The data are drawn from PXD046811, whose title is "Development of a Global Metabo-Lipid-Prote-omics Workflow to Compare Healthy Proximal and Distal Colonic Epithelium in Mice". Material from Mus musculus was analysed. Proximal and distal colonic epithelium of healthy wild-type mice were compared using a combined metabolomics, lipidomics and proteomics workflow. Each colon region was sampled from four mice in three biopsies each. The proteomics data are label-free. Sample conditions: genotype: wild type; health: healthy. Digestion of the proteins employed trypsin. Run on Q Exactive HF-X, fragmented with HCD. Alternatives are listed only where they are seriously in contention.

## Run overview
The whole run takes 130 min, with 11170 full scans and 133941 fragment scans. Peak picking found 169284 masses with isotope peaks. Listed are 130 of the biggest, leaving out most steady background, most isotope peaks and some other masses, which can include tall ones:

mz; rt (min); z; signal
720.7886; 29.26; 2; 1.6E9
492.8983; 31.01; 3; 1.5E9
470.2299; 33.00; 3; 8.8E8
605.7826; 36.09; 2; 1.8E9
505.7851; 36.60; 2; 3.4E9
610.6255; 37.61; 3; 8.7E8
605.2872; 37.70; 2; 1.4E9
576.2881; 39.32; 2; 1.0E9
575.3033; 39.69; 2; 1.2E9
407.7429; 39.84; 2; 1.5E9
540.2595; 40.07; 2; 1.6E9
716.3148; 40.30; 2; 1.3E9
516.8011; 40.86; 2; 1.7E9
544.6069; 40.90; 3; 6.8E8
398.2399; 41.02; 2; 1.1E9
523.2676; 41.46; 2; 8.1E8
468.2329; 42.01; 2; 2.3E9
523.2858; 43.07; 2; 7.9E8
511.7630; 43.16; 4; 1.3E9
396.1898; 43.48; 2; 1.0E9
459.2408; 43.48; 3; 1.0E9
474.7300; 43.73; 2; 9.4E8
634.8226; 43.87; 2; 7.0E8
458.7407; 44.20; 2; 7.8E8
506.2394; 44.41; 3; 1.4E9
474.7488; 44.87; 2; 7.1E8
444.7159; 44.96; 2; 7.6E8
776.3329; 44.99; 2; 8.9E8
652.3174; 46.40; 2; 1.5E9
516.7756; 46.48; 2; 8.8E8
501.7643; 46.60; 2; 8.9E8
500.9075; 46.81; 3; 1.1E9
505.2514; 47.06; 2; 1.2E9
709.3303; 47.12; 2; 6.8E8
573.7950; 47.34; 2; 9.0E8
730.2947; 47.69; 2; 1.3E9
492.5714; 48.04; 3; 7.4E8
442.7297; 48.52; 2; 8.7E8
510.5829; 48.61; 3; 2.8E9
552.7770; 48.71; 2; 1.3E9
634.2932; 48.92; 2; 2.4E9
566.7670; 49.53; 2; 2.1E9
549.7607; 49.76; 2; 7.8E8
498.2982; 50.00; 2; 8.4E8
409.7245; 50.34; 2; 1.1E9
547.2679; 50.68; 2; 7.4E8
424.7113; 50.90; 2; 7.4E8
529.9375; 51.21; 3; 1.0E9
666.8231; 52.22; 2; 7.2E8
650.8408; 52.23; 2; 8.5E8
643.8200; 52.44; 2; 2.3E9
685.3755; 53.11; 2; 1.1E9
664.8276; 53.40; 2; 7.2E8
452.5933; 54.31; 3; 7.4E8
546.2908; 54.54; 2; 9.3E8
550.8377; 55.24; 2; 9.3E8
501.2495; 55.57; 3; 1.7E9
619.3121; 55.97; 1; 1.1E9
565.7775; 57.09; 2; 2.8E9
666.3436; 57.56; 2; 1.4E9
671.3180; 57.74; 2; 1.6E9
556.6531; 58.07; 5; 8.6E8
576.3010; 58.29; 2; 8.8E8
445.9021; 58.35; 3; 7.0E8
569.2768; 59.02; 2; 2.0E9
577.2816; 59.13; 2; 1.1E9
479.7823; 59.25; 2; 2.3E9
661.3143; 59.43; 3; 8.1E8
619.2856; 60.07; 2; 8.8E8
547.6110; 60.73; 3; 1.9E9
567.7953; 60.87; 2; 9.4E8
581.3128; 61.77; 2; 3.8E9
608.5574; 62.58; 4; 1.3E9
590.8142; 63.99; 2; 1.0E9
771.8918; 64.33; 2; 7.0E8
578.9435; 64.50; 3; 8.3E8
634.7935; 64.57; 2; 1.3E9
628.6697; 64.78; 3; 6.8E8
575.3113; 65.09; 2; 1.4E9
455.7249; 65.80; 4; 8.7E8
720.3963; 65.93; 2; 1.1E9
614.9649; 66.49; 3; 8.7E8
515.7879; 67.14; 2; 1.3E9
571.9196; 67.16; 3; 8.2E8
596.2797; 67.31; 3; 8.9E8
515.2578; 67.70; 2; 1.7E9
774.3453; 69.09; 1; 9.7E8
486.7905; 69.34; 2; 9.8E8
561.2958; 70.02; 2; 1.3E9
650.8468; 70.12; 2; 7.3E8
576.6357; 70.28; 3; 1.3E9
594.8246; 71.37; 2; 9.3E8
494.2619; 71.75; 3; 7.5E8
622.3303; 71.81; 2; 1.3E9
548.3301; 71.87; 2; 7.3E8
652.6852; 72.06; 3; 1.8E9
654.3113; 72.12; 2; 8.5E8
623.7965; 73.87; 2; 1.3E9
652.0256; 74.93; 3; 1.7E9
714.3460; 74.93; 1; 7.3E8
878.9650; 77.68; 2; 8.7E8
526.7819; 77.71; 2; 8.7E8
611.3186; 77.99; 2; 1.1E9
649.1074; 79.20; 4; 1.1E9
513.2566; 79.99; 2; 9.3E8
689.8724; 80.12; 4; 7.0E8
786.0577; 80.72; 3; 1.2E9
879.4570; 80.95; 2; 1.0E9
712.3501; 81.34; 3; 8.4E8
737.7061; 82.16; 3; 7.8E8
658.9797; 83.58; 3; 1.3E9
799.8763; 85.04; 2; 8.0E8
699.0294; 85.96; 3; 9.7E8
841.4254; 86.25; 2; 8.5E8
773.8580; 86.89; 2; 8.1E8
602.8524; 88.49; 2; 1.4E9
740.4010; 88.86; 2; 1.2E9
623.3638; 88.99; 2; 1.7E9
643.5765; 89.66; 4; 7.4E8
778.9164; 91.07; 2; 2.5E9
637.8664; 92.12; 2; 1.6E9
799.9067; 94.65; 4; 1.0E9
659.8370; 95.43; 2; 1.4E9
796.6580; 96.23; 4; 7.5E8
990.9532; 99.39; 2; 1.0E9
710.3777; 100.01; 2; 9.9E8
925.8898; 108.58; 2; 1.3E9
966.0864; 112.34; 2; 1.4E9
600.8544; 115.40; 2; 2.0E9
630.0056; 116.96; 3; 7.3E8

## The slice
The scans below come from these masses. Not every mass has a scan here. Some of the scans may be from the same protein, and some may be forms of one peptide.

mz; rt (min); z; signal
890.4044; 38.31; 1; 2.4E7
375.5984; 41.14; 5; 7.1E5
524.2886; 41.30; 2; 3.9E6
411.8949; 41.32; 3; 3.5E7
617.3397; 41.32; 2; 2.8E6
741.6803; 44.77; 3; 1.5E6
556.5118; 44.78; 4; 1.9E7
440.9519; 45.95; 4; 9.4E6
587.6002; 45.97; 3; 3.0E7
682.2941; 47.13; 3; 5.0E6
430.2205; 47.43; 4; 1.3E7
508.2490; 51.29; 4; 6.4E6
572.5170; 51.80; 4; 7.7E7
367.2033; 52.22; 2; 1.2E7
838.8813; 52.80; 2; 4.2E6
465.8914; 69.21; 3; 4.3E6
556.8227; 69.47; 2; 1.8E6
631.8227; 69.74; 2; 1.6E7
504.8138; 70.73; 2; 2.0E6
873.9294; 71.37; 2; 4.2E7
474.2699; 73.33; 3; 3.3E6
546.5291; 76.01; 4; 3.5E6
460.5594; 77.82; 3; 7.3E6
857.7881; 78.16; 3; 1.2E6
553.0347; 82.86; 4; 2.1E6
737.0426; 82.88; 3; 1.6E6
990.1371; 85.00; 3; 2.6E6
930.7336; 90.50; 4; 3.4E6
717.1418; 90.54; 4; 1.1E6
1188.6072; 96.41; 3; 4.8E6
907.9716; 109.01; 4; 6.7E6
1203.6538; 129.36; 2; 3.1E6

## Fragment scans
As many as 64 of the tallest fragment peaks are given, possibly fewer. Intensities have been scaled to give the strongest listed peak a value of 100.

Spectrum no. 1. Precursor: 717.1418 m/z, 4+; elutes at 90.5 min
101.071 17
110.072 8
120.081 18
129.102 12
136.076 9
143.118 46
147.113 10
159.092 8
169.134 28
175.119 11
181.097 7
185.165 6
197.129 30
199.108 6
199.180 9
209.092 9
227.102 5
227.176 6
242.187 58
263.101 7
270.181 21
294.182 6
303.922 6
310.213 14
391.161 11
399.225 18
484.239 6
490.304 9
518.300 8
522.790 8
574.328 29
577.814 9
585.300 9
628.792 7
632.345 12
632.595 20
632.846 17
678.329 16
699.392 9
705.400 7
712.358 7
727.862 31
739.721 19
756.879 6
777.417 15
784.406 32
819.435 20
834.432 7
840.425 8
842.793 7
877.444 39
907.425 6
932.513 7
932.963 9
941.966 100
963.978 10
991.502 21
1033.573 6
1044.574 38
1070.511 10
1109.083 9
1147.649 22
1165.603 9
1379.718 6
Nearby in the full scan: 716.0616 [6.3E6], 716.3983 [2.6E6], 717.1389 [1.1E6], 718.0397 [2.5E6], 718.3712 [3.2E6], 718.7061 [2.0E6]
First choice: EPIPVLPTVHYNMGGIPTNYKGQVLK - 0.60
Protein: Succinate dehydrogenase [ubiquinone] flavoprotein subunit, mitochondrial (Sdha, Q8K2B3), if the peptide is right
Assignments:
101.071,imm(Q)
110.072,imm(H)
129.102,y1-H2O
136.076,imm(Y)
147.113,y1
199.108,a2
209.092,b2-H2O
227.102,b2
242.187,y2-H2O
518.300,b5-H2O
574.328,y10 2+
632.345,y23 4+
632.595,y23 4+ 13C
632.846,y23 4+ 13C2
739.721,y20 3+
777.417,y21 3+
842.793,y23 3+
932.513,y8-NH3
1033.573,y9-NH3
1109.083,y20 2+
1147.649,y10

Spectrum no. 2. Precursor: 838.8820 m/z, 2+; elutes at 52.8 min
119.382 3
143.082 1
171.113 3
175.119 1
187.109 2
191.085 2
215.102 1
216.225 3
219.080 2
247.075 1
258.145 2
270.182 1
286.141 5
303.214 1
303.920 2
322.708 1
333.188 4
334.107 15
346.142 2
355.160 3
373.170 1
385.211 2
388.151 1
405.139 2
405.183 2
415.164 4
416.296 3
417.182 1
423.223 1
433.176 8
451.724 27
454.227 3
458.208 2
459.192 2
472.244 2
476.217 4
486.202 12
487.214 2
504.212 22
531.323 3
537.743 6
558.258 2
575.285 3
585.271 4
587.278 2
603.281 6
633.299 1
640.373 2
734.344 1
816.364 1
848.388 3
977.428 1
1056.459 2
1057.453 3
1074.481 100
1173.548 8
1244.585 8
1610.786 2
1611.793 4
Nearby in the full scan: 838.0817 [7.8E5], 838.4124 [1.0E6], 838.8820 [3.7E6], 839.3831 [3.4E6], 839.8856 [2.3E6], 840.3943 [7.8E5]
First choice: SMDVAVPENTGQDSAR - 0.99
Protein: Basement membrane-specific heparan sulfate proteoglycan core protein (Hspg2, Q05793)
Assignments:
171.113,internal VA
175.119,y1
187.109,internal DV-CO
191.085,a2
215.102,internal DV
219.080,b2
247.075,internal MD
270.182,internal VAV
286.141,internal DVA
333.188,y3
334.107,b3
346.142,internal MDV
385.211,internal DVAV
405.183,a4
415.164,b4-H2O
417.182,internal MDVA
433.176,b4
476.217,a5
486.202,b5-H2O
504.212,b5
537.743,y10 2+
558.258,y5-H2O
575.285,a6
585.271,b6-H2O
587.278,y11 2+
603.281,b6
633.299,y6
734.344,y7
848.388,y8
977.428,y9
1057.453,y10-NH3
1074.481,y10
1173.548,y11
1244.585,y12

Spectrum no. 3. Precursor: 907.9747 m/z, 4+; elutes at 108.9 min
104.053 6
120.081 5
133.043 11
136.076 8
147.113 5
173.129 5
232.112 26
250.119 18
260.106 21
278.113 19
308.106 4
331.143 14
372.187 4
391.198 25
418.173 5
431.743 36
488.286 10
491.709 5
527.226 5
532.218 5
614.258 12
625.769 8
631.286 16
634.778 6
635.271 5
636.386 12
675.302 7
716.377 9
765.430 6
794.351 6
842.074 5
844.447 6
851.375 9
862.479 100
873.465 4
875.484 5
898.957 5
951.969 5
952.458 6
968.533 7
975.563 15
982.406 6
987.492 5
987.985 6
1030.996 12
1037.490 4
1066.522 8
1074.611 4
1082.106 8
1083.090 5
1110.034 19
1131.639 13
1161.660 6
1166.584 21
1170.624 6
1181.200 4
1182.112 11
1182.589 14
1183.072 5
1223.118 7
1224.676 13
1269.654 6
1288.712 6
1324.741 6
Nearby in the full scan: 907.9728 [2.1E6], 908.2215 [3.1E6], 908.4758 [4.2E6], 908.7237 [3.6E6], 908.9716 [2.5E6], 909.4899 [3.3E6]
First choice: C[Carbamidomethyl]VASNVYGMAQSVVNLSVHGPPTVSVLPEGPVHVK - 0.99
Protein: Basement membrane-specific heparan sulfate proteoglycan core protein (Hspg2, Q05793)
Assignments:
104.053,imm(M)
133.043,a1
136.076,imm(Y)
147.113,y1
232.112,a2
260.106,b2
331.143,b3
372.187,internal VASN
418.173,b4
431.743,y8 2+
488.286,y9 2+
532.218,b5
614.258,b6-NH3
631.286,b6
636.386,y6
765.430,y7
794.351,b7
851.375,b8
862.479,y8
875.484,y17 2+
968.533,y19 2+
975.563,y9
982.406,b9
1037.490,b20 2+
1082.106,y21 2+
1131.639,y22 2+
1161.660,y11
1224.676,y24 2+
1288.712,y25 2+

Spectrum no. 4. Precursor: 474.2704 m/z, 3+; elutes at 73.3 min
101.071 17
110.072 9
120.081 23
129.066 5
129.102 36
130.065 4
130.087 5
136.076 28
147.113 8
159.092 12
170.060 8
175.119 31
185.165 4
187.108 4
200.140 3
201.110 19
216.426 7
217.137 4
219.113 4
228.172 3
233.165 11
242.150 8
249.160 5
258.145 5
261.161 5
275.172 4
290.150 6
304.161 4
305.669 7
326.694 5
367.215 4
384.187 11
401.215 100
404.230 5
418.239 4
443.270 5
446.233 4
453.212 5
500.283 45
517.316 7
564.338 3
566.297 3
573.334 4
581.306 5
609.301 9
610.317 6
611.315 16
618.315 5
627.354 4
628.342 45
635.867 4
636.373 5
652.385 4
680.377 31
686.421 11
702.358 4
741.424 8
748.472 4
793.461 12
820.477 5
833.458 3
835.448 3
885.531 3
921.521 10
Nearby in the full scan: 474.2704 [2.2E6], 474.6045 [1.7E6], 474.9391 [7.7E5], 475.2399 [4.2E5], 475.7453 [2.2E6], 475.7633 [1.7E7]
First choice: VKAFAYLQVPER - 0.98
Protein: Basement membrane-specific heparan sulfate proteoglycan core protein (Hspg2, Q05793)
Assignments:
101.071,imm(Q)
120.081,imm(F)
136.076,imm(Y)
175.119,y1
200.140,internal KA
201.110,y3 2+
219.113,internal AF
228.172,b2
242.150,internal LQ
290.150,internal AFA
304.161,y2
305.669,y5-H2O 2+
384.187,y3-NH3
401.215,y3
453.212,internal AFAY
500.283,y4
517.316,b5
611.315,y5-NH3
628.342,y5
652.385,a6
680.377,b6
741.424,y6
793.461,b7
921.521,b8

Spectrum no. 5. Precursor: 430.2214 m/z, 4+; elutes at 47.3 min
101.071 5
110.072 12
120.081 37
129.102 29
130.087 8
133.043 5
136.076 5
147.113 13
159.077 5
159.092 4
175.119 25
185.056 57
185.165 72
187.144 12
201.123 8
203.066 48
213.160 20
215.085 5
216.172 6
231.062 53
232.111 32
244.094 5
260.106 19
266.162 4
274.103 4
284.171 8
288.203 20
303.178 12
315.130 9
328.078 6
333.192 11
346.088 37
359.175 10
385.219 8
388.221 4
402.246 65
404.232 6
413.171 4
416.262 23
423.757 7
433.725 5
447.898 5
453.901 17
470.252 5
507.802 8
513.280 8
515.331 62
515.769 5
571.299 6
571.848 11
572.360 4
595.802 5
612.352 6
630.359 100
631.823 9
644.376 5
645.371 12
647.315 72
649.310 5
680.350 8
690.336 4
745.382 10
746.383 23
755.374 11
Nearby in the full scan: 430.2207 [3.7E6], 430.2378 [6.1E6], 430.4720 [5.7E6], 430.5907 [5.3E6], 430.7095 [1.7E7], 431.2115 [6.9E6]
First choice: C[Carbamidomethyl]VVPGQAHAQVTWHK - 0.90
Protein: Basement membrane-specific heparan sulfate proteoglycan core protein (Hspg2, Q05793)
Assignments:
101.071,imm(Q)
110.072,imm(H)
129.102,y1-H2O
130.087,y1-NH3
133.043,a1
147.113,y1
159.092,imm(W)
232.111,a2
260.106,b2
266.162,y2-H2O
284.171,y2
359.175,b3
453.901,y12 3+
470.252,y3
571.299,y4
631.823,y11 2+
680.350,y12 2+
Probable second peptide in the scan: DDDLNLR (2+, m/z 430.71): y1 175.119, b2 231.062, y2 288.203, b3 346.088, y3 402.246, y4 515.331, y5 630.359, y6 745.382

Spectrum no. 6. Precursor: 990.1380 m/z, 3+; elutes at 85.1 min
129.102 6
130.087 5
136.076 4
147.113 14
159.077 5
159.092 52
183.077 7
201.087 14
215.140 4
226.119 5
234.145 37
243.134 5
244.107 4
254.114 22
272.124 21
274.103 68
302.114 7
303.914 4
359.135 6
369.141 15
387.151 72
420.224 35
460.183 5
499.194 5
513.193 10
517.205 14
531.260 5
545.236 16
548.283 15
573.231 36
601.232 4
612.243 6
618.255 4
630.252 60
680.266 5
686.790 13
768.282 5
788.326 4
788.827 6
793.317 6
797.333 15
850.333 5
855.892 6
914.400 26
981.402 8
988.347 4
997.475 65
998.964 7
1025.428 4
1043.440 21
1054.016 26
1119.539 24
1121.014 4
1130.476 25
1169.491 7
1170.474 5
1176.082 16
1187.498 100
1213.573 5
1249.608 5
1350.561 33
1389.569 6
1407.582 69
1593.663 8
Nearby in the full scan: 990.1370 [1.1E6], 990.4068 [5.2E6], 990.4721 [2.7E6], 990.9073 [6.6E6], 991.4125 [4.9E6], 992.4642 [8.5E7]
First choice: LENNM[Oxidation]LMLPSVRPEDAGTYVC[Carbamidomethyl]TATNR - 0.90
Protein: Basement membrane-specific heparan sulfate proteoglycan core protein (Hspg2, Q05793)
Assignments:
136.076,imm(Y)
215.140,a2
243.134,b2
601.232,b5-NH3
618.255,b5
855.892,y15 2+
997.475,y18 2+
1054.016,y19 2+
1119.539,y20 2+
1176.082,y21 2+
1213.573,y11
1249.608,y22 2+

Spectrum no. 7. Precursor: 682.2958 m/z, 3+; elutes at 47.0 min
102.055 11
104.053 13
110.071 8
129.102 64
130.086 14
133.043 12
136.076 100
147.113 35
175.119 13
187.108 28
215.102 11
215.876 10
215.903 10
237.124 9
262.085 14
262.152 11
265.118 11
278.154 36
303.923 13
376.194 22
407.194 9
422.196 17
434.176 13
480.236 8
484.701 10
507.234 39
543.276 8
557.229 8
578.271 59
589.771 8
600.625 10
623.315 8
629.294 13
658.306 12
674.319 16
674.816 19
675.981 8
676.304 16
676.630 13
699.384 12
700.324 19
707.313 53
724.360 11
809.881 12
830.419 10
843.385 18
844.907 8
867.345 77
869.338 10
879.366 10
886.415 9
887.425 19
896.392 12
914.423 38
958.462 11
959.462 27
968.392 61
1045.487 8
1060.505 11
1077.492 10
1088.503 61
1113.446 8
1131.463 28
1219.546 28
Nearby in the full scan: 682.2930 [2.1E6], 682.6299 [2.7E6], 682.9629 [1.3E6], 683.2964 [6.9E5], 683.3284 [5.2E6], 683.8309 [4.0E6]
First choice: DVKEADQGAYTC[Carbamidomethyl]EAMNSR - 0.99
Protein: Basement membrane-specific heparan sulfate proteoglycan core protein (Hspg2, Q05793)
Assignments:
102.055,imm(E)
104.053,imm(M)
133.043,imm(C(cam))
136.076,imm(Y)
175.119,y1
187.108,a2
215.102,b2
237.124,internal YT-CO
262.085,internal TC[Carbamidomethyl]
262.152,y2
265.118,internal YT
376.194,y3
422.196,b8 2+
434.176,y7 2+
484.701,y8 2+
507.234,y4
543.276,b5
557.229,y9-H2O 2+
578.271,y5
589.771,b11 2+
658.306,b6
707.313,y6
843.385,b8
867.345,y7
914.423,b9
968.392,y8
1077.492,b10
1113.446,y9-H2O
1131.463,y9

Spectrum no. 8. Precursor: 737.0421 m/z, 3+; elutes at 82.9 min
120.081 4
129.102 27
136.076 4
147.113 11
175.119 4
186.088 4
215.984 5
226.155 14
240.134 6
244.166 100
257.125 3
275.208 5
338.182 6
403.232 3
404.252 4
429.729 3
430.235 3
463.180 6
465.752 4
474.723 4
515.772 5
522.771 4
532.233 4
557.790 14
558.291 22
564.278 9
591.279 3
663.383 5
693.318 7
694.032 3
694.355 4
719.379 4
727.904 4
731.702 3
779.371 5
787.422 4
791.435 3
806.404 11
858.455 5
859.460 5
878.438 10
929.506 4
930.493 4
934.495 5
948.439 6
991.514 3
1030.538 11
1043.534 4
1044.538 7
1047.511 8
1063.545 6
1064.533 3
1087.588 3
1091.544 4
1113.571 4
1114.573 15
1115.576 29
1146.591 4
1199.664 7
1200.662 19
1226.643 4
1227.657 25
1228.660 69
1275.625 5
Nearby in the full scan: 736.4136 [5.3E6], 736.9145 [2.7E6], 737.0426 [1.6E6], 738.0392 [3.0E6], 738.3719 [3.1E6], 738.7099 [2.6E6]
First choice: EFREVSEAVVEKLEPEYR - 0.90
Protein: Basement membrane-specific heparan sulfate proteoglycan core protein (Hspg2, Q05793)
Assignments:
120.081,imm(F)
136.076,imm(Y)
175.119,y1
338.182,y2
474.723,b8 2+
564.278,y4
693.318,y5
694.032,y17 3+
806.404,y6
934.495,y7
948.439,b8
1047.511,b9
1063.545,y8
1146.591,b10
1275.625,b11
Probable second peptide in the scan: LGEHNIDVLEGNEQFINAAK (3+, m/z 737.71): y1 147.113, y4 403.232, y6 663.383, b7 779.371, b8 878.438, b9 991.514, y10 1091.544

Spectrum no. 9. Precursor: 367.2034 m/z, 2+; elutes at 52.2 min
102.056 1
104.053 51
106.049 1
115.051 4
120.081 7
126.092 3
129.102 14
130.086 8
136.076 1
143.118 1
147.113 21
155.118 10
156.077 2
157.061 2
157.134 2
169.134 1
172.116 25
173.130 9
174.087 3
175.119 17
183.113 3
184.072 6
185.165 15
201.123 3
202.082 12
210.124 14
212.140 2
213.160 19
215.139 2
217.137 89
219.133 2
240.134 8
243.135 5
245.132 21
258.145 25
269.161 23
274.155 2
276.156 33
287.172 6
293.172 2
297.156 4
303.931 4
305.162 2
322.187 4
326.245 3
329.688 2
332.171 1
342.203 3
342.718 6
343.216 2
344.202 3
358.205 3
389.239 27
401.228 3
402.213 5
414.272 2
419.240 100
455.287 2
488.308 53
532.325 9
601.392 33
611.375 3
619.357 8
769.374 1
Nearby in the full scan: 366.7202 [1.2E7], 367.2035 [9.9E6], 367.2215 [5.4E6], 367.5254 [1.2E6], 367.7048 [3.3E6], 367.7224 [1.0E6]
First choice: GGSLPFR - 0.99
Protein: Basement membrane-specific heparan sulfate proteoglycan core protein (Hspg2, Q05793)
Assignments:
115.051,b2
120.081,imm(F)
174.087,a3
175.119,y1
184.072,b3-H2O
202.082,b3
240.134,internal GSL-H2O
258.145,internal GSL
297.156,b4-H2O
305.162,y2-NH3
322.187,y2
329.688,y6-H2O 2+
401.228,y3-H2O
402.213,y3-NH3
419.240,y3
532.325,y4
619.357,y5

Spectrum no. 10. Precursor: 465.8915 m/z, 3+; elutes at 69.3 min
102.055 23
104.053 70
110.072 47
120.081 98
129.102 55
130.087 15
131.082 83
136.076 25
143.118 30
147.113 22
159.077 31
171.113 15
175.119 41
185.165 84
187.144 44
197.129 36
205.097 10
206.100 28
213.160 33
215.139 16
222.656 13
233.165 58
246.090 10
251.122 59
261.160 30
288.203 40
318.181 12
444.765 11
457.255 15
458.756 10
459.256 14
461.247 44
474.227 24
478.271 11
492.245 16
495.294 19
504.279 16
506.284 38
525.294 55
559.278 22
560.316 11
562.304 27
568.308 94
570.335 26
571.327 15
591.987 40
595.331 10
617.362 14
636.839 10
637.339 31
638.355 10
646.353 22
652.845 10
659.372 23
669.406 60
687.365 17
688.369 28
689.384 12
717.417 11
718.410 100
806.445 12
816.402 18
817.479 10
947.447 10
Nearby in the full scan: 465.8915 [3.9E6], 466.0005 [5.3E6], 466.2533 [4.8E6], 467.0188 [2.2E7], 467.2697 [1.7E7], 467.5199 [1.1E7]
First choice: MFGLMNSHAM[Oxidation]LK - 0.90
Protein: Basement membrane-specific heparan sulfate proteoglycan core protein (Hspg2, Q05793)
Assignments:
104.053,imm(M)
110.072,imm(H)
120.081,imm(F)
129.102,y1-H2O
130.087,y1-NH3
147.113,y1
251.122,a2
318.181,internal FGL
461.247,y4-NH3
474.227,y8 2+
478.271,y4
559.278,y10 2+
816.402,y7
947.447,y8

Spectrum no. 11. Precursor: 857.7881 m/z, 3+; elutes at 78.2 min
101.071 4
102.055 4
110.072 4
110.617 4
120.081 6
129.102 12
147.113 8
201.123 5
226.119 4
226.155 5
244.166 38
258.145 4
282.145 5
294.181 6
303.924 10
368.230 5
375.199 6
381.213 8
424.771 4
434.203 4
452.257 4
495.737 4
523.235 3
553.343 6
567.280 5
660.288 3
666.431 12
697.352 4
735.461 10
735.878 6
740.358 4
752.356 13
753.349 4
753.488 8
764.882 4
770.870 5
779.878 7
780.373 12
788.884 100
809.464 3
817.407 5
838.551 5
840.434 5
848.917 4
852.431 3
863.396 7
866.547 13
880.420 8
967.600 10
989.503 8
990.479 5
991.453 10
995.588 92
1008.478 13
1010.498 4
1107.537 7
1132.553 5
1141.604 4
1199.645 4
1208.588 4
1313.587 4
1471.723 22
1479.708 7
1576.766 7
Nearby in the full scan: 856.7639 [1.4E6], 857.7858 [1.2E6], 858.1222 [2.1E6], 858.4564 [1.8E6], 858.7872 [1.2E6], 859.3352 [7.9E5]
First choice: LRSPVISIEPPSSTVQQGQDASFK - 0.99
Protein: Basement membrane-specific heparan sulfate proteoglycan core protein (Hspg2, Q05793)
Assignments:
101.071,imm(Q)
102.055,imm(E)
120.081,imm(F)
129.102,y1-H2O
147.113,y1
201.123,internal IS
282.145,internal PPS
294.181,y2
368.230,b7-H2O 2+
381.213,y3
424.771,b8-H2O 2+
495.737,y9-H2O 2+
553.343,b5
567.280,y5
666.431,b6
740.358,y14 2+
752.356,y7
779.878,y15-H2O 2+
780.373,y15-NH3 2+
788.884,y15 2+
838.551,a8
863.396,y8-NH3
866.547,b8
880.420,y8
967.600,a9
991.453,y9-NH3
995.588,b9
1008.478,y9
1107.537,y10
1208.588,y11
1479.708,y14
1576.766,y15

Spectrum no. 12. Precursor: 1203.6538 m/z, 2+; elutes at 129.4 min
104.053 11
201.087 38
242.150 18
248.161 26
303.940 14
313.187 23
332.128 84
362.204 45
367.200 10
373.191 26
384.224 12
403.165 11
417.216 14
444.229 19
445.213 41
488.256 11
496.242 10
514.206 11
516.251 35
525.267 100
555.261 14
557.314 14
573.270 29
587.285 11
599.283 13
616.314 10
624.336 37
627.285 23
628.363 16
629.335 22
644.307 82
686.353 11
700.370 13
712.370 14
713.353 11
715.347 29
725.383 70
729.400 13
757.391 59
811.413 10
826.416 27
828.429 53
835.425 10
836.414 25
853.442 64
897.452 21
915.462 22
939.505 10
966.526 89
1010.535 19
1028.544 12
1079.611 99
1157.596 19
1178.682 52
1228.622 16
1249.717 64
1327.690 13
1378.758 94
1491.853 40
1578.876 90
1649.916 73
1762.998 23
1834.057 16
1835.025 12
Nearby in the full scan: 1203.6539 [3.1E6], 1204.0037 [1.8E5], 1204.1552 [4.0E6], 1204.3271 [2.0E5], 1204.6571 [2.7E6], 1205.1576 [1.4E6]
First choice: AEMLQALASLEAVLLQTVYNTK - 0.99
Protein: Basement membrane-specific heparan sulfate proteoglycan core protein (Hspg2, Q05793)
Assignments:
104.053,imm(M)
201.087,b2
242.150,internal LQ
248.161,y2
313.187,internal LQA
332.128,b3
362.204,y3
373.191,internal MLQ
384.224,internal QALA
417.216,a4
444.229,internal MLQA
445.213,b4
525.267,y4
555.261,b5-H2O
573.270,b5
616.314,a6
624.336,y5
627.285,b6-NH3
644.307,b6
725.383,y6
729.400,a7
757.391,b7
828.429,b8
835.425,y7-H2O
836.414,y7-NH3
853.442,y7
897.452,b9-H2O
915.462,b9
966.526,y8
1010.535,b10-H2O
1028.544,b10
1079.611,y9
1157.596,b11
1178.682,y10
1228.622,b12
1249.717,y11
1327.690,b13
1378.758,y12
1491.853,y13
1578.876,y14
1649.916,y15
1762.998,y16

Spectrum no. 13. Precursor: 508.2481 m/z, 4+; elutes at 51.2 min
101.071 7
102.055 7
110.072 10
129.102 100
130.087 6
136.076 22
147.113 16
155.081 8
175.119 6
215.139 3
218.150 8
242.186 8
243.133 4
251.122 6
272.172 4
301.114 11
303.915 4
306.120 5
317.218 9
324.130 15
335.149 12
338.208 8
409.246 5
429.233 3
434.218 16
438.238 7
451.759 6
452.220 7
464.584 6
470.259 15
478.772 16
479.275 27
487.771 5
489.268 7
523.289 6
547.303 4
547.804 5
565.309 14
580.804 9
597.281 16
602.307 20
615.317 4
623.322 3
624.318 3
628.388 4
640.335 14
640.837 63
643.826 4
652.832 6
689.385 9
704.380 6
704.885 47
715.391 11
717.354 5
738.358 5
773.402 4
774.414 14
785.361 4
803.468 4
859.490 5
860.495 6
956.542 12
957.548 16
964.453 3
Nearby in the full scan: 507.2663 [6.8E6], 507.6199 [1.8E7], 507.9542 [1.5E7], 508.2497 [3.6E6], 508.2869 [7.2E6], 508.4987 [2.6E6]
First choice: LRLHHMSVADSGEYVC[Carbamidomethyl]R - 0.99
Protein: Basement membrane-specific heparan sulfate proteoglycan core protein (Hspg2, Q05793)
Assignments:
102.055,imm(E)
110.072,imm(H)
136.076,imm(Y)
175.119,y1
335.149,y2
429.233,b7-H2O 2+
434.218,y3
438.238,b7 2+
487.771,b8 2+
523.289,b9 2+
580.804,b10 2+
597.281,y4
615.317,b11-H2O 2+
624.318,b11 2+
643.826,b12-H2O 2+
652.832,b12 2+
717.354,b13 2+

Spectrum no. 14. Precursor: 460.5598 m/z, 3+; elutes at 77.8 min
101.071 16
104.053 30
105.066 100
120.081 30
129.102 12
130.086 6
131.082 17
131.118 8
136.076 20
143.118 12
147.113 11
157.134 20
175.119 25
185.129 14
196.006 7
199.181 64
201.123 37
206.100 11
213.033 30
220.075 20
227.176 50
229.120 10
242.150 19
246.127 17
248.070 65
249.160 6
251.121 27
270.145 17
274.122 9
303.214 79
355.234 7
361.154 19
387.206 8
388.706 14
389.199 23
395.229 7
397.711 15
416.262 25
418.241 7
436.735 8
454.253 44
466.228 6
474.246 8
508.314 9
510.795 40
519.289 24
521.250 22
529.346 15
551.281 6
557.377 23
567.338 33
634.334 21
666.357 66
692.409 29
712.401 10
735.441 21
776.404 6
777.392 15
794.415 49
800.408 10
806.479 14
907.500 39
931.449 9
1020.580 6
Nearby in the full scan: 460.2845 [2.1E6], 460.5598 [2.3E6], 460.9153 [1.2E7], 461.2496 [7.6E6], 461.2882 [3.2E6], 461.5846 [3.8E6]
Relative to scan 10, the neutral mass is about 16.00 Da lighter. Shared peaks include scan 10's y1. Shifted by that mass, divided by the ion's charge: that scan's y7 to 800.408, y8 to 931.449, y8 2+ to 466.228, y10 2+ to 551.281.
First choice: MFGLMNSHAMLK - 0.90
Protein: Basement membrane-specific heparan sulfate proteoglycan core protein (Hspg2, Q05793)
Assignments:
104.053,imm(M)
120.081,imm(F)
129.102,y1-H2O
130.086,y1-NH3
147.113,y1
251.121,a2
466.228,y8 2+
551.281,y10 2+
800.408,y7
931.449,y8
Probable second peptide in the scan: SC[Carbamidomethyl]LLLQFTDKR (3+, m/z 460.92): y1 175.119, b2 248.070, y2 303.214, b3 361.154, y3 418.241, y4 519.289, y5 666.357, y6 794.415, y7 907.500, y8 1020.580

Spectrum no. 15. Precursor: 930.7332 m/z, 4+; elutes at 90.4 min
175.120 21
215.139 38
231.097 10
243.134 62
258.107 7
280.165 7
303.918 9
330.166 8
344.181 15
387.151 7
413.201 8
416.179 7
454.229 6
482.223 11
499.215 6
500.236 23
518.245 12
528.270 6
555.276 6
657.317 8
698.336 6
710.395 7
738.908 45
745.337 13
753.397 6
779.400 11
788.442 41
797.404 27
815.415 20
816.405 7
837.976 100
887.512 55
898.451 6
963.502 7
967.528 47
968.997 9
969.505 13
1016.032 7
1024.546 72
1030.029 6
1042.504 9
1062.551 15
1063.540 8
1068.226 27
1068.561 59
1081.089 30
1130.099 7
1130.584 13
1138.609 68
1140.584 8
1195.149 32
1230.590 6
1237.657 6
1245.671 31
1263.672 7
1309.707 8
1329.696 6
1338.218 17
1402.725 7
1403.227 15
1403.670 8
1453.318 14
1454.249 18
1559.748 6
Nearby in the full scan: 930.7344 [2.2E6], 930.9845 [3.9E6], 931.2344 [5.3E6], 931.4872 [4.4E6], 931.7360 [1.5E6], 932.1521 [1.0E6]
First choice: IETSSPTVTEGQTLDLNC[Carbamidomethyl]VVVGRPQATITWYKR - 0.99
Protein: a variant or close relative of Basement membrane-specific heparan sulfate proteoglycan core protein (Hspg2, Q05793)
Assignments:
175.120,y1
215.139,a2
231.097,internal ET
243.134,b2
330.166,internal VTE
344.181,b3
413.201,b4-H2O
416.179,internal TEGQ
500.236,b5-H2O
518.245,b5
528.270,internal PTVTE
698.336,b7-H2O
710.395,y11 2+
738.908,y12 2+
753.397,y5
788.442,y13 2+
797.404,b8-H2O
815.415,b8
837.976,y14 2+
887.512,y15 2+
898.451,b9-H2O
967.528,y7
1016.032,y17-NH3 2+
1024.546,y17 2+
1068.226,y28 3+
1068.561,y28 3+ 13C
1081.089,y18 2+
1130.099,y19-NH3 2+
1138.609,y19 2+
1195.149,y20 2+
1230.590,b12
1245.671,y21 2+
1263.672,y10
1309.707,y22 2+
1329.696,y23-NH3 2+
1338.218,y23 2+
1402.725,y24 2+
1403.227,y24 2+ 13C
1559.748,b15

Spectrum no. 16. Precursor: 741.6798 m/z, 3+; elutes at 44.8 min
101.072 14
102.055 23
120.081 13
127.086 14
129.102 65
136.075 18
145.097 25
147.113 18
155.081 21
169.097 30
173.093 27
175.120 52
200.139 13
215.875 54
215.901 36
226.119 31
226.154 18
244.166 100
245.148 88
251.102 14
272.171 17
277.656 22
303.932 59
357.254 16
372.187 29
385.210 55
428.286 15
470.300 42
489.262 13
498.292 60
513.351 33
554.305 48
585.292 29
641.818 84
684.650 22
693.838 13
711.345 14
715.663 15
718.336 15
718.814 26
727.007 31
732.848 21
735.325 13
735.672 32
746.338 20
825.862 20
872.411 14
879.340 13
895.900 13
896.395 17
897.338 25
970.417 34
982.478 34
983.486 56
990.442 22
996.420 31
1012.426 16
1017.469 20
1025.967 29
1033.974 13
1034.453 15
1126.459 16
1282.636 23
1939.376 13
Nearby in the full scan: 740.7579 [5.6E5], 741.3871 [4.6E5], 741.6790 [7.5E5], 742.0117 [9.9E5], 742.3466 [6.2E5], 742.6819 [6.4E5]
First choice: ATATAC[Carbamidomethyl]RPC[Carbamidomethyl]PC[Carbamidomethyl]PYIDASRR - 0.90
Protein: Basement membrane-specific heparan sulfate proteoglycan core protein (Hspg2, Q05793)
Assignments:
136.075,imm(Y)
145.097,a2
155.081,b2-H2O
173.093,b2
175.120,y1
226.119,b3-H2O
245.148,y4 2+
489.262,y8 2+
735.672,parent-H2O 3+
746.338,y12 2+
895.900,y14-NH3 2+
896.395,y14-NH3 2+ 13C
990.442,y16 2+
1017.469,y17-NH3 2+
1025.967,y17 2+

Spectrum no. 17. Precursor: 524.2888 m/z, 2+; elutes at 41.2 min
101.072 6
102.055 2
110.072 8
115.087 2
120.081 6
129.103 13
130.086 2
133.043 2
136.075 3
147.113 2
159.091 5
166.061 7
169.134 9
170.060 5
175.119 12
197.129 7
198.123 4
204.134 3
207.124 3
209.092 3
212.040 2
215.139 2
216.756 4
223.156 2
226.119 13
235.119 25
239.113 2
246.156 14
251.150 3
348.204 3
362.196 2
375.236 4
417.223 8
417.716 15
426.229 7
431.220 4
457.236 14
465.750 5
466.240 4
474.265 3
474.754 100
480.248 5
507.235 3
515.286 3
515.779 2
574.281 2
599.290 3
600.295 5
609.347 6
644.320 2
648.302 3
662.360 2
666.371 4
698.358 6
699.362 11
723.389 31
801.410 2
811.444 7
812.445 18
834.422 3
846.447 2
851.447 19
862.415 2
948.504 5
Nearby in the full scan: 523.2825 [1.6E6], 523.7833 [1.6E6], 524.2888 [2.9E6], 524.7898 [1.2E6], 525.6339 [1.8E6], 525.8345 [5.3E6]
First choice: VPQGGPHSLR - 0.99
Protein: Basement membrane-specific heparan sulfate proteoglycan core protein (Hspg2, Q05793)
Assignments:
101.072,imm(Q)
110.072,imm(H)
169.134,a2
175.119,y1
197.129,b2
198.123,internal PQ-CO
207.124,internal PH-CO
226.119,internal PQ
235.119,internal PH
362.196,y7 2+
375.236,y3
417.223,y8-H2O 2+
417.716,y8-NH3 2+
426.229,y8 2+
465.750,y9-H2O 2+
466.240,y9-NH3 2+
474.754,y9 2+
515.286,parent-H2O 2+
515.779,parent-NH3 2+
609.347,y5
666.371,y6
723.389,y7
834.422,y8-NH3
851.447,y8
948.504,y9

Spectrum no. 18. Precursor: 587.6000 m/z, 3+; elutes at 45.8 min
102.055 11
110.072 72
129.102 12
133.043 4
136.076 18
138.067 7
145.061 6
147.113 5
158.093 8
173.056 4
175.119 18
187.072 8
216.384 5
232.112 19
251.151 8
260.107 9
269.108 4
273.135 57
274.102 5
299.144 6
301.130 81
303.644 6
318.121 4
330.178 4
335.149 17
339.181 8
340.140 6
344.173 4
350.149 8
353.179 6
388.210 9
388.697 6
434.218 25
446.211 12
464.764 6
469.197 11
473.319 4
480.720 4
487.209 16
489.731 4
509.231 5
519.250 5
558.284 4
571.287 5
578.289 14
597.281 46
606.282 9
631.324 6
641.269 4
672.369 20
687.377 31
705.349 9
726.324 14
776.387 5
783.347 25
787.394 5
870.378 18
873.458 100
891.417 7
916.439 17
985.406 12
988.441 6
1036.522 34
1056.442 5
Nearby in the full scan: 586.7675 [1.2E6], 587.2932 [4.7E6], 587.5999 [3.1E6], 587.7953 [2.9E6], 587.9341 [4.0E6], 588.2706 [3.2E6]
Against scan 13, this peptide measures about 269.19 Da lighter. Recurring here: that scan's y1, y2, y3 and y4. Shifted by that mass, divided by the ion's charge: scan 13's b7 2+ to 303.644 (b5 2+ here), b8 2+ to 353.179 (b6 2+ here), b9 2+ to 388.697 (b7 2+ here), b10 2+ to 446.211 (b8 2+ here), b11 2+ to 489.731 (b9 2+ here).
First choice: LHHMSVADSGEYVC[Carbamidomethyl]R - 0.99
Protein: Basement membrane-specific heparan sulfate proteoglycan core protein (Hspg2, Q05793)
Assignments:
102.055,imm(E)
110.072,imm(H)
133.043,imm(C(cam))
136.076,imm(Y)
145.061,internal SG
158.093,y1-NH3
175.119,y1
187.072,internal AD
232.112,internal VC[Carbamidomethyl]-CO
251.151,b2
260.107,internal VC[Carbamidomethyl]
269.108,internal HM
274.102,internal ADS
299.144,y4 2+
303.644,b5 2+
318.121,y2-NH3
335.149,y2
344.173,b6-H2O 2+
353.179,b6 2+
388.210,b3
388.697,b7 2+
434.218,y3
446.211,b8 2+
480.720,b9-H2O 2+
489.731,b9 2+
509.231,b10-H2O 2+
519.250,b4
578.289,a5
597.281,y4
606.282,b5
705.349,b6
726.324,y5
776.387,b7
783.347,y6
870.378,y7
891.417,b8
985.406,y8
1056.442,y9

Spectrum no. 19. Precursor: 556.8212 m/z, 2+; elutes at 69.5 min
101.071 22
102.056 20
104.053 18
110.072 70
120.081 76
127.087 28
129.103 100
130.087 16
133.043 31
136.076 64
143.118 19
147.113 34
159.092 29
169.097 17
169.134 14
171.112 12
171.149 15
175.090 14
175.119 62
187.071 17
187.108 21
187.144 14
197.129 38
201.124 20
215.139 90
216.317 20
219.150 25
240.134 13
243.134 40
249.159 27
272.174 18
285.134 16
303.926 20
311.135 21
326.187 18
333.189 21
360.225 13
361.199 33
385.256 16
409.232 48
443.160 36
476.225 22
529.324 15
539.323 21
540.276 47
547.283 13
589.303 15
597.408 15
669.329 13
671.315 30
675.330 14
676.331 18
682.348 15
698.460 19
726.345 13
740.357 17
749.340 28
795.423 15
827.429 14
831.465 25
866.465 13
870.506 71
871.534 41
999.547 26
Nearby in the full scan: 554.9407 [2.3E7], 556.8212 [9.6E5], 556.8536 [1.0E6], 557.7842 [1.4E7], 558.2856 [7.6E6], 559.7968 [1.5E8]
First choice: IEGN[Deamidated]TLVIPR - 0.95
Protein: Basement membrane-specific heparan sulfate proteoglycan core protein (Hspg2, Q05793)
Assignments:
102.056,imm(E)
175.119,y1
215.139,a2
243.134,b2
272.174,y2
385.256,y3
597.408,y5
698.460,y6
870.506,y8
999.547,y9

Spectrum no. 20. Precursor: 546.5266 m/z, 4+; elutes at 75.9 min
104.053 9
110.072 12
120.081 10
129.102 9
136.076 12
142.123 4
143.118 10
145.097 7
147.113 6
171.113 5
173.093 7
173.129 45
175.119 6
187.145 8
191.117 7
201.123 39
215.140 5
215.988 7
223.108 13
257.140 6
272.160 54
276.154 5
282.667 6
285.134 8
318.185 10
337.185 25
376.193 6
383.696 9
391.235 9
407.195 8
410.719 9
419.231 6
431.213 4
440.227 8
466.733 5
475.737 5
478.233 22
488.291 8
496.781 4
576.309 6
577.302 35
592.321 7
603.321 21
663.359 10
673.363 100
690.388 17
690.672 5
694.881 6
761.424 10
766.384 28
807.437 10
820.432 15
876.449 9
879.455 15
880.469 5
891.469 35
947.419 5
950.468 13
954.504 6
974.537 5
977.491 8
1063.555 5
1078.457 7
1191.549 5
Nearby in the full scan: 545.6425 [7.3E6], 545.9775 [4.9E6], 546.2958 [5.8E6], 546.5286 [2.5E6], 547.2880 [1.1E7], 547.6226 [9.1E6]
First choice: ITFRPDSADGMLLYN[Deamidated]GQKR - 0.90
Protein: Basement membrane-specific heparan sulfate proteoglycan core protein (Hspg2, Q05793)
Assignments:
104.053,imm(M)
120.081,imm(F)
136.076,imm(Y)
175.119,y1
187.145,a2
215.140,b2
383.696,y6 2+
488.291,y4
496.781,y8 2+
603.321,y5
690.672,y18 3+
766.384,y6
1191.549,b11

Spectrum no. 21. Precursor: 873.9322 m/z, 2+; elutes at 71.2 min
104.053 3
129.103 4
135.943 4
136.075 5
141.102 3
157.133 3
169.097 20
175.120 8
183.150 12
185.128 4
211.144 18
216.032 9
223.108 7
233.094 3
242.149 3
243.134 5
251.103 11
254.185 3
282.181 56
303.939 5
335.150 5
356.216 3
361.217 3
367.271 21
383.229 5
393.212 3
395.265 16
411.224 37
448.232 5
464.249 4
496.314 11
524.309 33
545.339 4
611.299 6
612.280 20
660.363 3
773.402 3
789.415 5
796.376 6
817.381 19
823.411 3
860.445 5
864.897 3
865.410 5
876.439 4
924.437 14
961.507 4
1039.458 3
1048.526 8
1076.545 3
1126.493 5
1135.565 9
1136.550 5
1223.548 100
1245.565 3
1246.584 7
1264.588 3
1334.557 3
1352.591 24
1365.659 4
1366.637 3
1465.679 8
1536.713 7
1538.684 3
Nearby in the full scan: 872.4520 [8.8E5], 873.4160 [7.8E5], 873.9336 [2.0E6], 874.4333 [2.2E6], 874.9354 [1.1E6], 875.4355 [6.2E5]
First choice: LPAIEPSDQGQYLC[Carbamidomethyl]R - 0.99
Protein: Basement membrane-specific heparan sulfate proteoglycan core protein (Hspg2, Q05793)
Assignments:
136.075,imm(Y)
141.102,internal PA-CO
157.133,internal AI-CO
169.097,internal PA
175.120,y1
183.150,a2
185.128,internal AI
211.144,b2
243.134,internal IE
254.185,a3
282.181,b3
335.150,y2
367.271,a4
395.265,b4
411.224,internal PAIE
448.232,y3
496.314,a5
524.309,b5
611.299,y4
612.280,y10 2+
796.376,y6
817.381,y14 2+
823.411,b8
865.410,parent-NH3 2+
924.437,y7
1039.458,y8
1126.493,y9
1136.550,b11
1223.548,y10
1352.591,y11
1465.679,y12
1536.713,y13

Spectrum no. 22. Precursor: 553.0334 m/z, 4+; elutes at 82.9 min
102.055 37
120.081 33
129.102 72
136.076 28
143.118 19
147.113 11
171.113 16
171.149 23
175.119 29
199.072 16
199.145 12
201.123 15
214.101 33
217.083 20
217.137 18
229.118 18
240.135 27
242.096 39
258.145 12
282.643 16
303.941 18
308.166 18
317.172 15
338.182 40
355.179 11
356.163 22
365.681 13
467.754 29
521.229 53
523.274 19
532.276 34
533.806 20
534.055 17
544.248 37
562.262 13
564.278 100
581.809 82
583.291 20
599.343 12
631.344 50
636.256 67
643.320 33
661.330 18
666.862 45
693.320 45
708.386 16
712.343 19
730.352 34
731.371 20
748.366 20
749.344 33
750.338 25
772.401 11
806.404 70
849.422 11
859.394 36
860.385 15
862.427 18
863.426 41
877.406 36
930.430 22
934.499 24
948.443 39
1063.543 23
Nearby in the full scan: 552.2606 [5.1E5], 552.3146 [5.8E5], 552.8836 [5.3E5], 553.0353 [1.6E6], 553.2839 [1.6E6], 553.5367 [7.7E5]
The same neutral mass as scan 8, at another charge and at about the same time. The peaks in common include scan 8's b8, y1, y2, y4, y5, y6, y7 and y8.
First choice: EFREVSEAVVEKLEPEYR - 0.99
Protein: Basement membrane-specific heparan sulfate proteoglycan core protein (Hspg2, Q05793)
Assignments:
102.055,a1
120.081,imm(F)
136.076,imm(Y)
143.118,internal AV-CO
171.113,internal AV
171.149,internal VV-CO
175.119,y1
199.072,internal SE-H2O
199.145,internal VV
201.123,internal EV-CO
217.083,internal SE
229.118,internal EV
240.135,internal EK-H2O
258.145,internal EK
282.643,y4 2+
338.182,y2
365.681,b6-H2O 2+
467.754,y7 2+
523.274,y8-H2O 2+
532.276,y8 2+
544.248,b4-H2O
562.262,b4
564.278,y4
581.809,y9 2+
631.344,y10 2+
643.320,b5-H2O
661.330,b5
666.862,y11 2+
693.320,y5
730.352,b6-H2O
748.366,b6
806.404,y6
859.394,b7-H2O
860.385,b7-NH3
877.406,b7
930.430,b8-H2O
934.499,y7
948.443,b8
1063.543,y8

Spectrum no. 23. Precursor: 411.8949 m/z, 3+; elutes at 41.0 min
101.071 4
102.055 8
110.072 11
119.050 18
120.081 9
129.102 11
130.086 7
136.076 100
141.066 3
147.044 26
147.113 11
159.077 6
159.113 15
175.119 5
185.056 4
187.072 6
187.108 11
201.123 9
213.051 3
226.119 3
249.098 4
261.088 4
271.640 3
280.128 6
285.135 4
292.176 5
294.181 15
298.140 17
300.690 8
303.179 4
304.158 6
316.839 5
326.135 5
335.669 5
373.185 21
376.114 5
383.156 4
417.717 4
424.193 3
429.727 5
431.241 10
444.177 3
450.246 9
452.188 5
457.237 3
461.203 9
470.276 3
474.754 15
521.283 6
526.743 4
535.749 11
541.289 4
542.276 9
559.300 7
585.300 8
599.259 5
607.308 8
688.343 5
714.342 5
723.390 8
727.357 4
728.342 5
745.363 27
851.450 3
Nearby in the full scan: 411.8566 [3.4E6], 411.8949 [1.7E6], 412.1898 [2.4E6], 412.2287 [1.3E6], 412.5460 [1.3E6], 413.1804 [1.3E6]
Against scan 17, the neutral mass is about 186.10 Da heavier. The two peak together, so the shorter may have broken off the longer in the ion source. Recurring here: that scan's y1, y7, y8 and y9 2+.
First choice: SVVPQGGPHSLR - 0.90
Protein: Basement membrane-specific heparan sulfate proteoglycan core protein (Hspg2, Q05793)
Assignments:
101.071,imm(Q)
110.072,imm(H)
159.113,a2
175.119,y1
187.108,b2
316.839,y9 3+
417.717,y8-NH3 2+
474.754,y9 2+
521.283,b11-H2O 2+
723.390,y7
851.450,y8

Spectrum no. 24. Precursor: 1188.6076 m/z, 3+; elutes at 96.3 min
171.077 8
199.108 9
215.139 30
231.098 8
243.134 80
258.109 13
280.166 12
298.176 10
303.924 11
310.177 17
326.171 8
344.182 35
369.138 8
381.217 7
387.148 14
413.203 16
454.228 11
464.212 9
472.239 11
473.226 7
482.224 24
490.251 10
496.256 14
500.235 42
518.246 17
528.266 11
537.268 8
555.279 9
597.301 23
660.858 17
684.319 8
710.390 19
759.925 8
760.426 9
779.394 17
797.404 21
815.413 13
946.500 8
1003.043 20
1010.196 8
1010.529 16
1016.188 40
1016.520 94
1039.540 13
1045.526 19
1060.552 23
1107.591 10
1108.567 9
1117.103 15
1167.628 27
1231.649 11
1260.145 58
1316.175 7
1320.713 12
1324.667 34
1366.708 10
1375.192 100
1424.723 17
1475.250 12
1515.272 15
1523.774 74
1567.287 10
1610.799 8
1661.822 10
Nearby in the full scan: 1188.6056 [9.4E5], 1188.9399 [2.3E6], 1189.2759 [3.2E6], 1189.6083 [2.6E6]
Relative to scan 15, the neutral mass is about 156.10 Da lighter. Shared peaks include that scan's b2, b3, b5 and b8. Shifted by that mass, divided by the ion's charge: that scan's y5 to 597.301 (y4 here), y10 to 1107.591 (y9 here), y12 2+ to 660.858 (y11 2+ here), y14 2+ to 759.925 (y13 2+ here), y17 2+ to 946.500 (y16 2+ here).
First choice: IETSSPTVTEGQTLDLNC[Carbamidomethyl]VVVGRPQATITWYK - 0.99
Protein: a variant or close relative of Basement membrane-specific heparan sulfate proteoglycan core protein (Hspg2, Q05793)
Assignments:
199.108,internal PT
215.139,a2
231.098,internal ET
243.134,b2
280.166,internal PTV-H2O
298.176,internal PTV
310.177,y2
326.171,b3-H2O
344.182,b3
413.203,b4-H2O
490.251,a5
496.256,y3
500.235,b5-H2O
518.246,b5
528.266,internal PTVTE
597.301,y4
660.858,y11 2+
710.390,y5
759.925,y13 2+
760.426,y13 2+ 13C
797.404,b8-H2O
815.413,b8
946.500,y16 2+
1003.043,y17 2+
1010.529,y8
1060.552,y18 2+
1107.591,y9
1108.567,y19-NH3 2+
1117.103,y19 2+
1167.628,y20 2+
1231.649,y21 2+
1260.145,y22 2+
1316.175,y23-NH3 2+
1320.713,y11
1324.667,y23 2+
1366.708,y24-NH3 2+
1375.192,y24 2+
1424.723,y25 2+
1475.250,y26 2+
1515.272,y27-NH3 2+
1523.774,y27 2+
1567.287,y28 2+
1610.799,y29 2+

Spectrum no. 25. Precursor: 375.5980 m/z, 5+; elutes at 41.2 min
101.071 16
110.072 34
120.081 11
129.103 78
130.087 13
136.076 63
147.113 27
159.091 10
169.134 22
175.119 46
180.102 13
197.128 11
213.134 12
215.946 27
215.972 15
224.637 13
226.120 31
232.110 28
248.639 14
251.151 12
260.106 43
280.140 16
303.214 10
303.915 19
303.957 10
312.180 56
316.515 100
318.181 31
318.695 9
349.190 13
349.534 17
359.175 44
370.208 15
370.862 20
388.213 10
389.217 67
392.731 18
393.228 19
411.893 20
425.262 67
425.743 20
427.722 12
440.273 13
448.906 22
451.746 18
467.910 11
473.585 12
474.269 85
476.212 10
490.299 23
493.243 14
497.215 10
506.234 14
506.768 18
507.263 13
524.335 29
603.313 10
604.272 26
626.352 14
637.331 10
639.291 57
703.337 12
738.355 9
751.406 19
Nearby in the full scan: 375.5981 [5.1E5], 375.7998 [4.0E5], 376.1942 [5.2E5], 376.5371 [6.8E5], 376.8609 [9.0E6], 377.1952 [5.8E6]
Compared with scan 5, the neutral mass is about 156.10 Da heavier. The peaks in common include scan 5's b2 and b3. Moved by the same mass: scan 5's y1 to 303.214 (y2 here), y2 to 440.273 (y3 here), y3 to 626.352 (y4 here).
First choice: C[Carbamidomethyl]VVPGQAHAQVTWHKR - 0.99
Protein: Basement membrane-specific heparan sulfate proteoglycan core protein (Hspg2, Q05793)
Assignments:
101.071,imm(Q)
110.072,imm(H)
159.091,imm(W)
175.119,y1
232.110,a2
260.106,b2
303.214,y2
359.175,b3
388.213,y9 3+
411.893,y10 3+
440.273,y3
473.585,y12 3+
626.352,y4
Probable second peptide in the scan: AAHLMDVAGNK (3+, m/z 376.19): y1 147.113, b3 280.140, y4 389.217, b4 393.228, y6 603.313, b6 639.291

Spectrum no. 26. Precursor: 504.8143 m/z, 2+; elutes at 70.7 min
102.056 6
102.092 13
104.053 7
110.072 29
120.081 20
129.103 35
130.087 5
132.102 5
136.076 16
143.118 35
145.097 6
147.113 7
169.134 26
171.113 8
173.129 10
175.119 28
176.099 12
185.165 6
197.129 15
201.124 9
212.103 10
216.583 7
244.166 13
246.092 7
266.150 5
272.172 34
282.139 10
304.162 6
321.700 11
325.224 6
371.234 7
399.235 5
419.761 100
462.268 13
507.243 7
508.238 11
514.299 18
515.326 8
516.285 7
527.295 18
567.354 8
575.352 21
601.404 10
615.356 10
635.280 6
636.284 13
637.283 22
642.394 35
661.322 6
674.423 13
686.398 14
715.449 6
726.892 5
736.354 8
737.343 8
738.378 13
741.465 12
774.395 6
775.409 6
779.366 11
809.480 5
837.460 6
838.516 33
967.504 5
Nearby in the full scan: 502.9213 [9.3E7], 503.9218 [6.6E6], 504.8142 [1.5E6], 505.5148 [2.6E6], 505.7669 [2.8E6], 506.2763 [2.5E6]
First choice: GIPVKLEPR - 0.99
Protein: Basement membrane-specific heparan sulfate proteoglycan core protein (Hspg2, Q05793)
Assignments:
102.056,imm(E)
143.118,a2
171.113,b2
175.119,y1
272.172,y2
321.700,y5 2+
325.224,internal PVK
371.234,y6 2+
419.761,y7 2+
514.299,y4
567.354,internal PVKLE
642.394,y5
741.465,y6
838.516,y7

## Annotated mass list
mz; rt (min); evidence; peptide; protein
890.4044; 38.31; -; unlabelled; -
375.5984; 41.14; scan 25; C[Carbamidomethyl]VVPGQAHAQVTWHKR; Hspg2
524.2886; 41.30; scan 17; VPQGGPHSLR; Hspg2
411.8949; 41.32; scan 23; SVVPQGGPHSLR; Hspg2
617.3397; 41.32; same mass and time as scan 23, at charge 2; SVVPQGGPHSLR; Hspg2
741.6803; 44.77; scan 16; ATATAC[Carbamidomethyl]RPC[Carbamidomethyl]PC[Carbamidomethyl]PYIDASRR; Hspg2
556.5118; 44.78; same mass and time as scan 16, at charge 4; ATATAC[Carbamidomethyl]RPC[Carbamidomethyl]PC[Carbamidomethyl]PYIDASRR; Hspg2
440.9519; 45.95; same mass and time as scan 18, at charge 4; LHHMSVADSGEYVC[Carbamidomethyl]R; Hspg2
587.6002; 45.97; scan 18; LHHMSVADSGEYVC[Carbamidomethyl]R; Hspg2
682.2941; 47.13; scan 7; DVKEADQGAYTC[Carbamidomethyl]EAMNSR; Hspg2
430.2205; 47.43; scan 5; C[Carbamidomethyl]VVPGQAHAQVTWHK; Hspg2
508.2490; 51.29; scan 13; LRLHHMSVADSGEYVC[Carbamidomethyl]R; Hspg2
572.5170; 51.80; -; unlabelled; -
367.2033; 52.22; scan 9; GGSLPFR; Hspg2
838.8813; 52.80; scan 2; SMDVAVPENTGQDSAR; Hspg2
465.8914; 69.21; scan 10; MFGLMNSHAM[Oxidation]LK; Hspg2
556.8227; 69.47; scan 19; IEGN[Deamidated]TLVIPR; Hspg2
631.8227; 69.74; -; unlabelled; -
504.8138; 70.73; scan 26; GIPVKLEPR; Hspg2
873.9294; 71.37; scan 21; LPAIEPSDQGQYLC[Carbamidomethyl]R; Hspg2
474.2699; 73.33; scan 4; VKAFAYLQVPER; Hspg2
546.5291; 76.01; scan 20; ITFRPDSADGMLLYN[Deamidated]GQKR; Hspg2
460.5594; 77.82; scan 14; MFGLMNSHAMLK; Hspg2
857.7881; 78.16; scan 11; LRSPVISIEPPSSTVQQGQDASFK; Hspg2
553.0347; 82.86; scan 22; EFREVSEAVVEKLEPEYR; Hspg2
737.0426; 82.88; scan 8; EFREVSEAVVEKLEPEYR; Hspg2
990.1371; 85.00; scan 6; LENNM[Oxidation]LMLPSVRPEDAGTYVC[Carbamidomethyl]TATNR; Hspg2
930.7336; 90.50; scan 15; IETSSPTVTEGQTLDLNC[Carbamidomethyl]VVVGRPQATITWYKR; a variant or close relative of Hspg2
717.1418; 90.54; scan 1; EPIPVLPTVHYNMGGIPTNYKGQVLK (uncertain); Sdha, if the peptide is right
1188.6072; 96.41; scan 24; IETSSPTVTEGQTLDLNC[Carbamidomethyl]VVVGRPQATITWYK; a variant or close relative of Hspg2
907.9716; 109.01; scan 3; C[Carbamidomethyl]VASNVYGMAQSVVNLSVHGPPTVSVLPEGPVHVK; Hspg2
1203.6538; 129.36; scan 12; AEMLQALASLEAVLLQTVYNTK; Hspg2

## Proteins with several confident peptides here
- Scans 2, 3, 4, 5, 6, 7, 8, 9, 10, 11, 12, 13, 14, 15, 16, 17, 18, 19, 20, 21, 22, 23, 24, 25 and 26: 23 peptides of Basement membrane-specific heparan sulfate proteoglycan core protein (Hspg2, Q05793) or of its close relatives.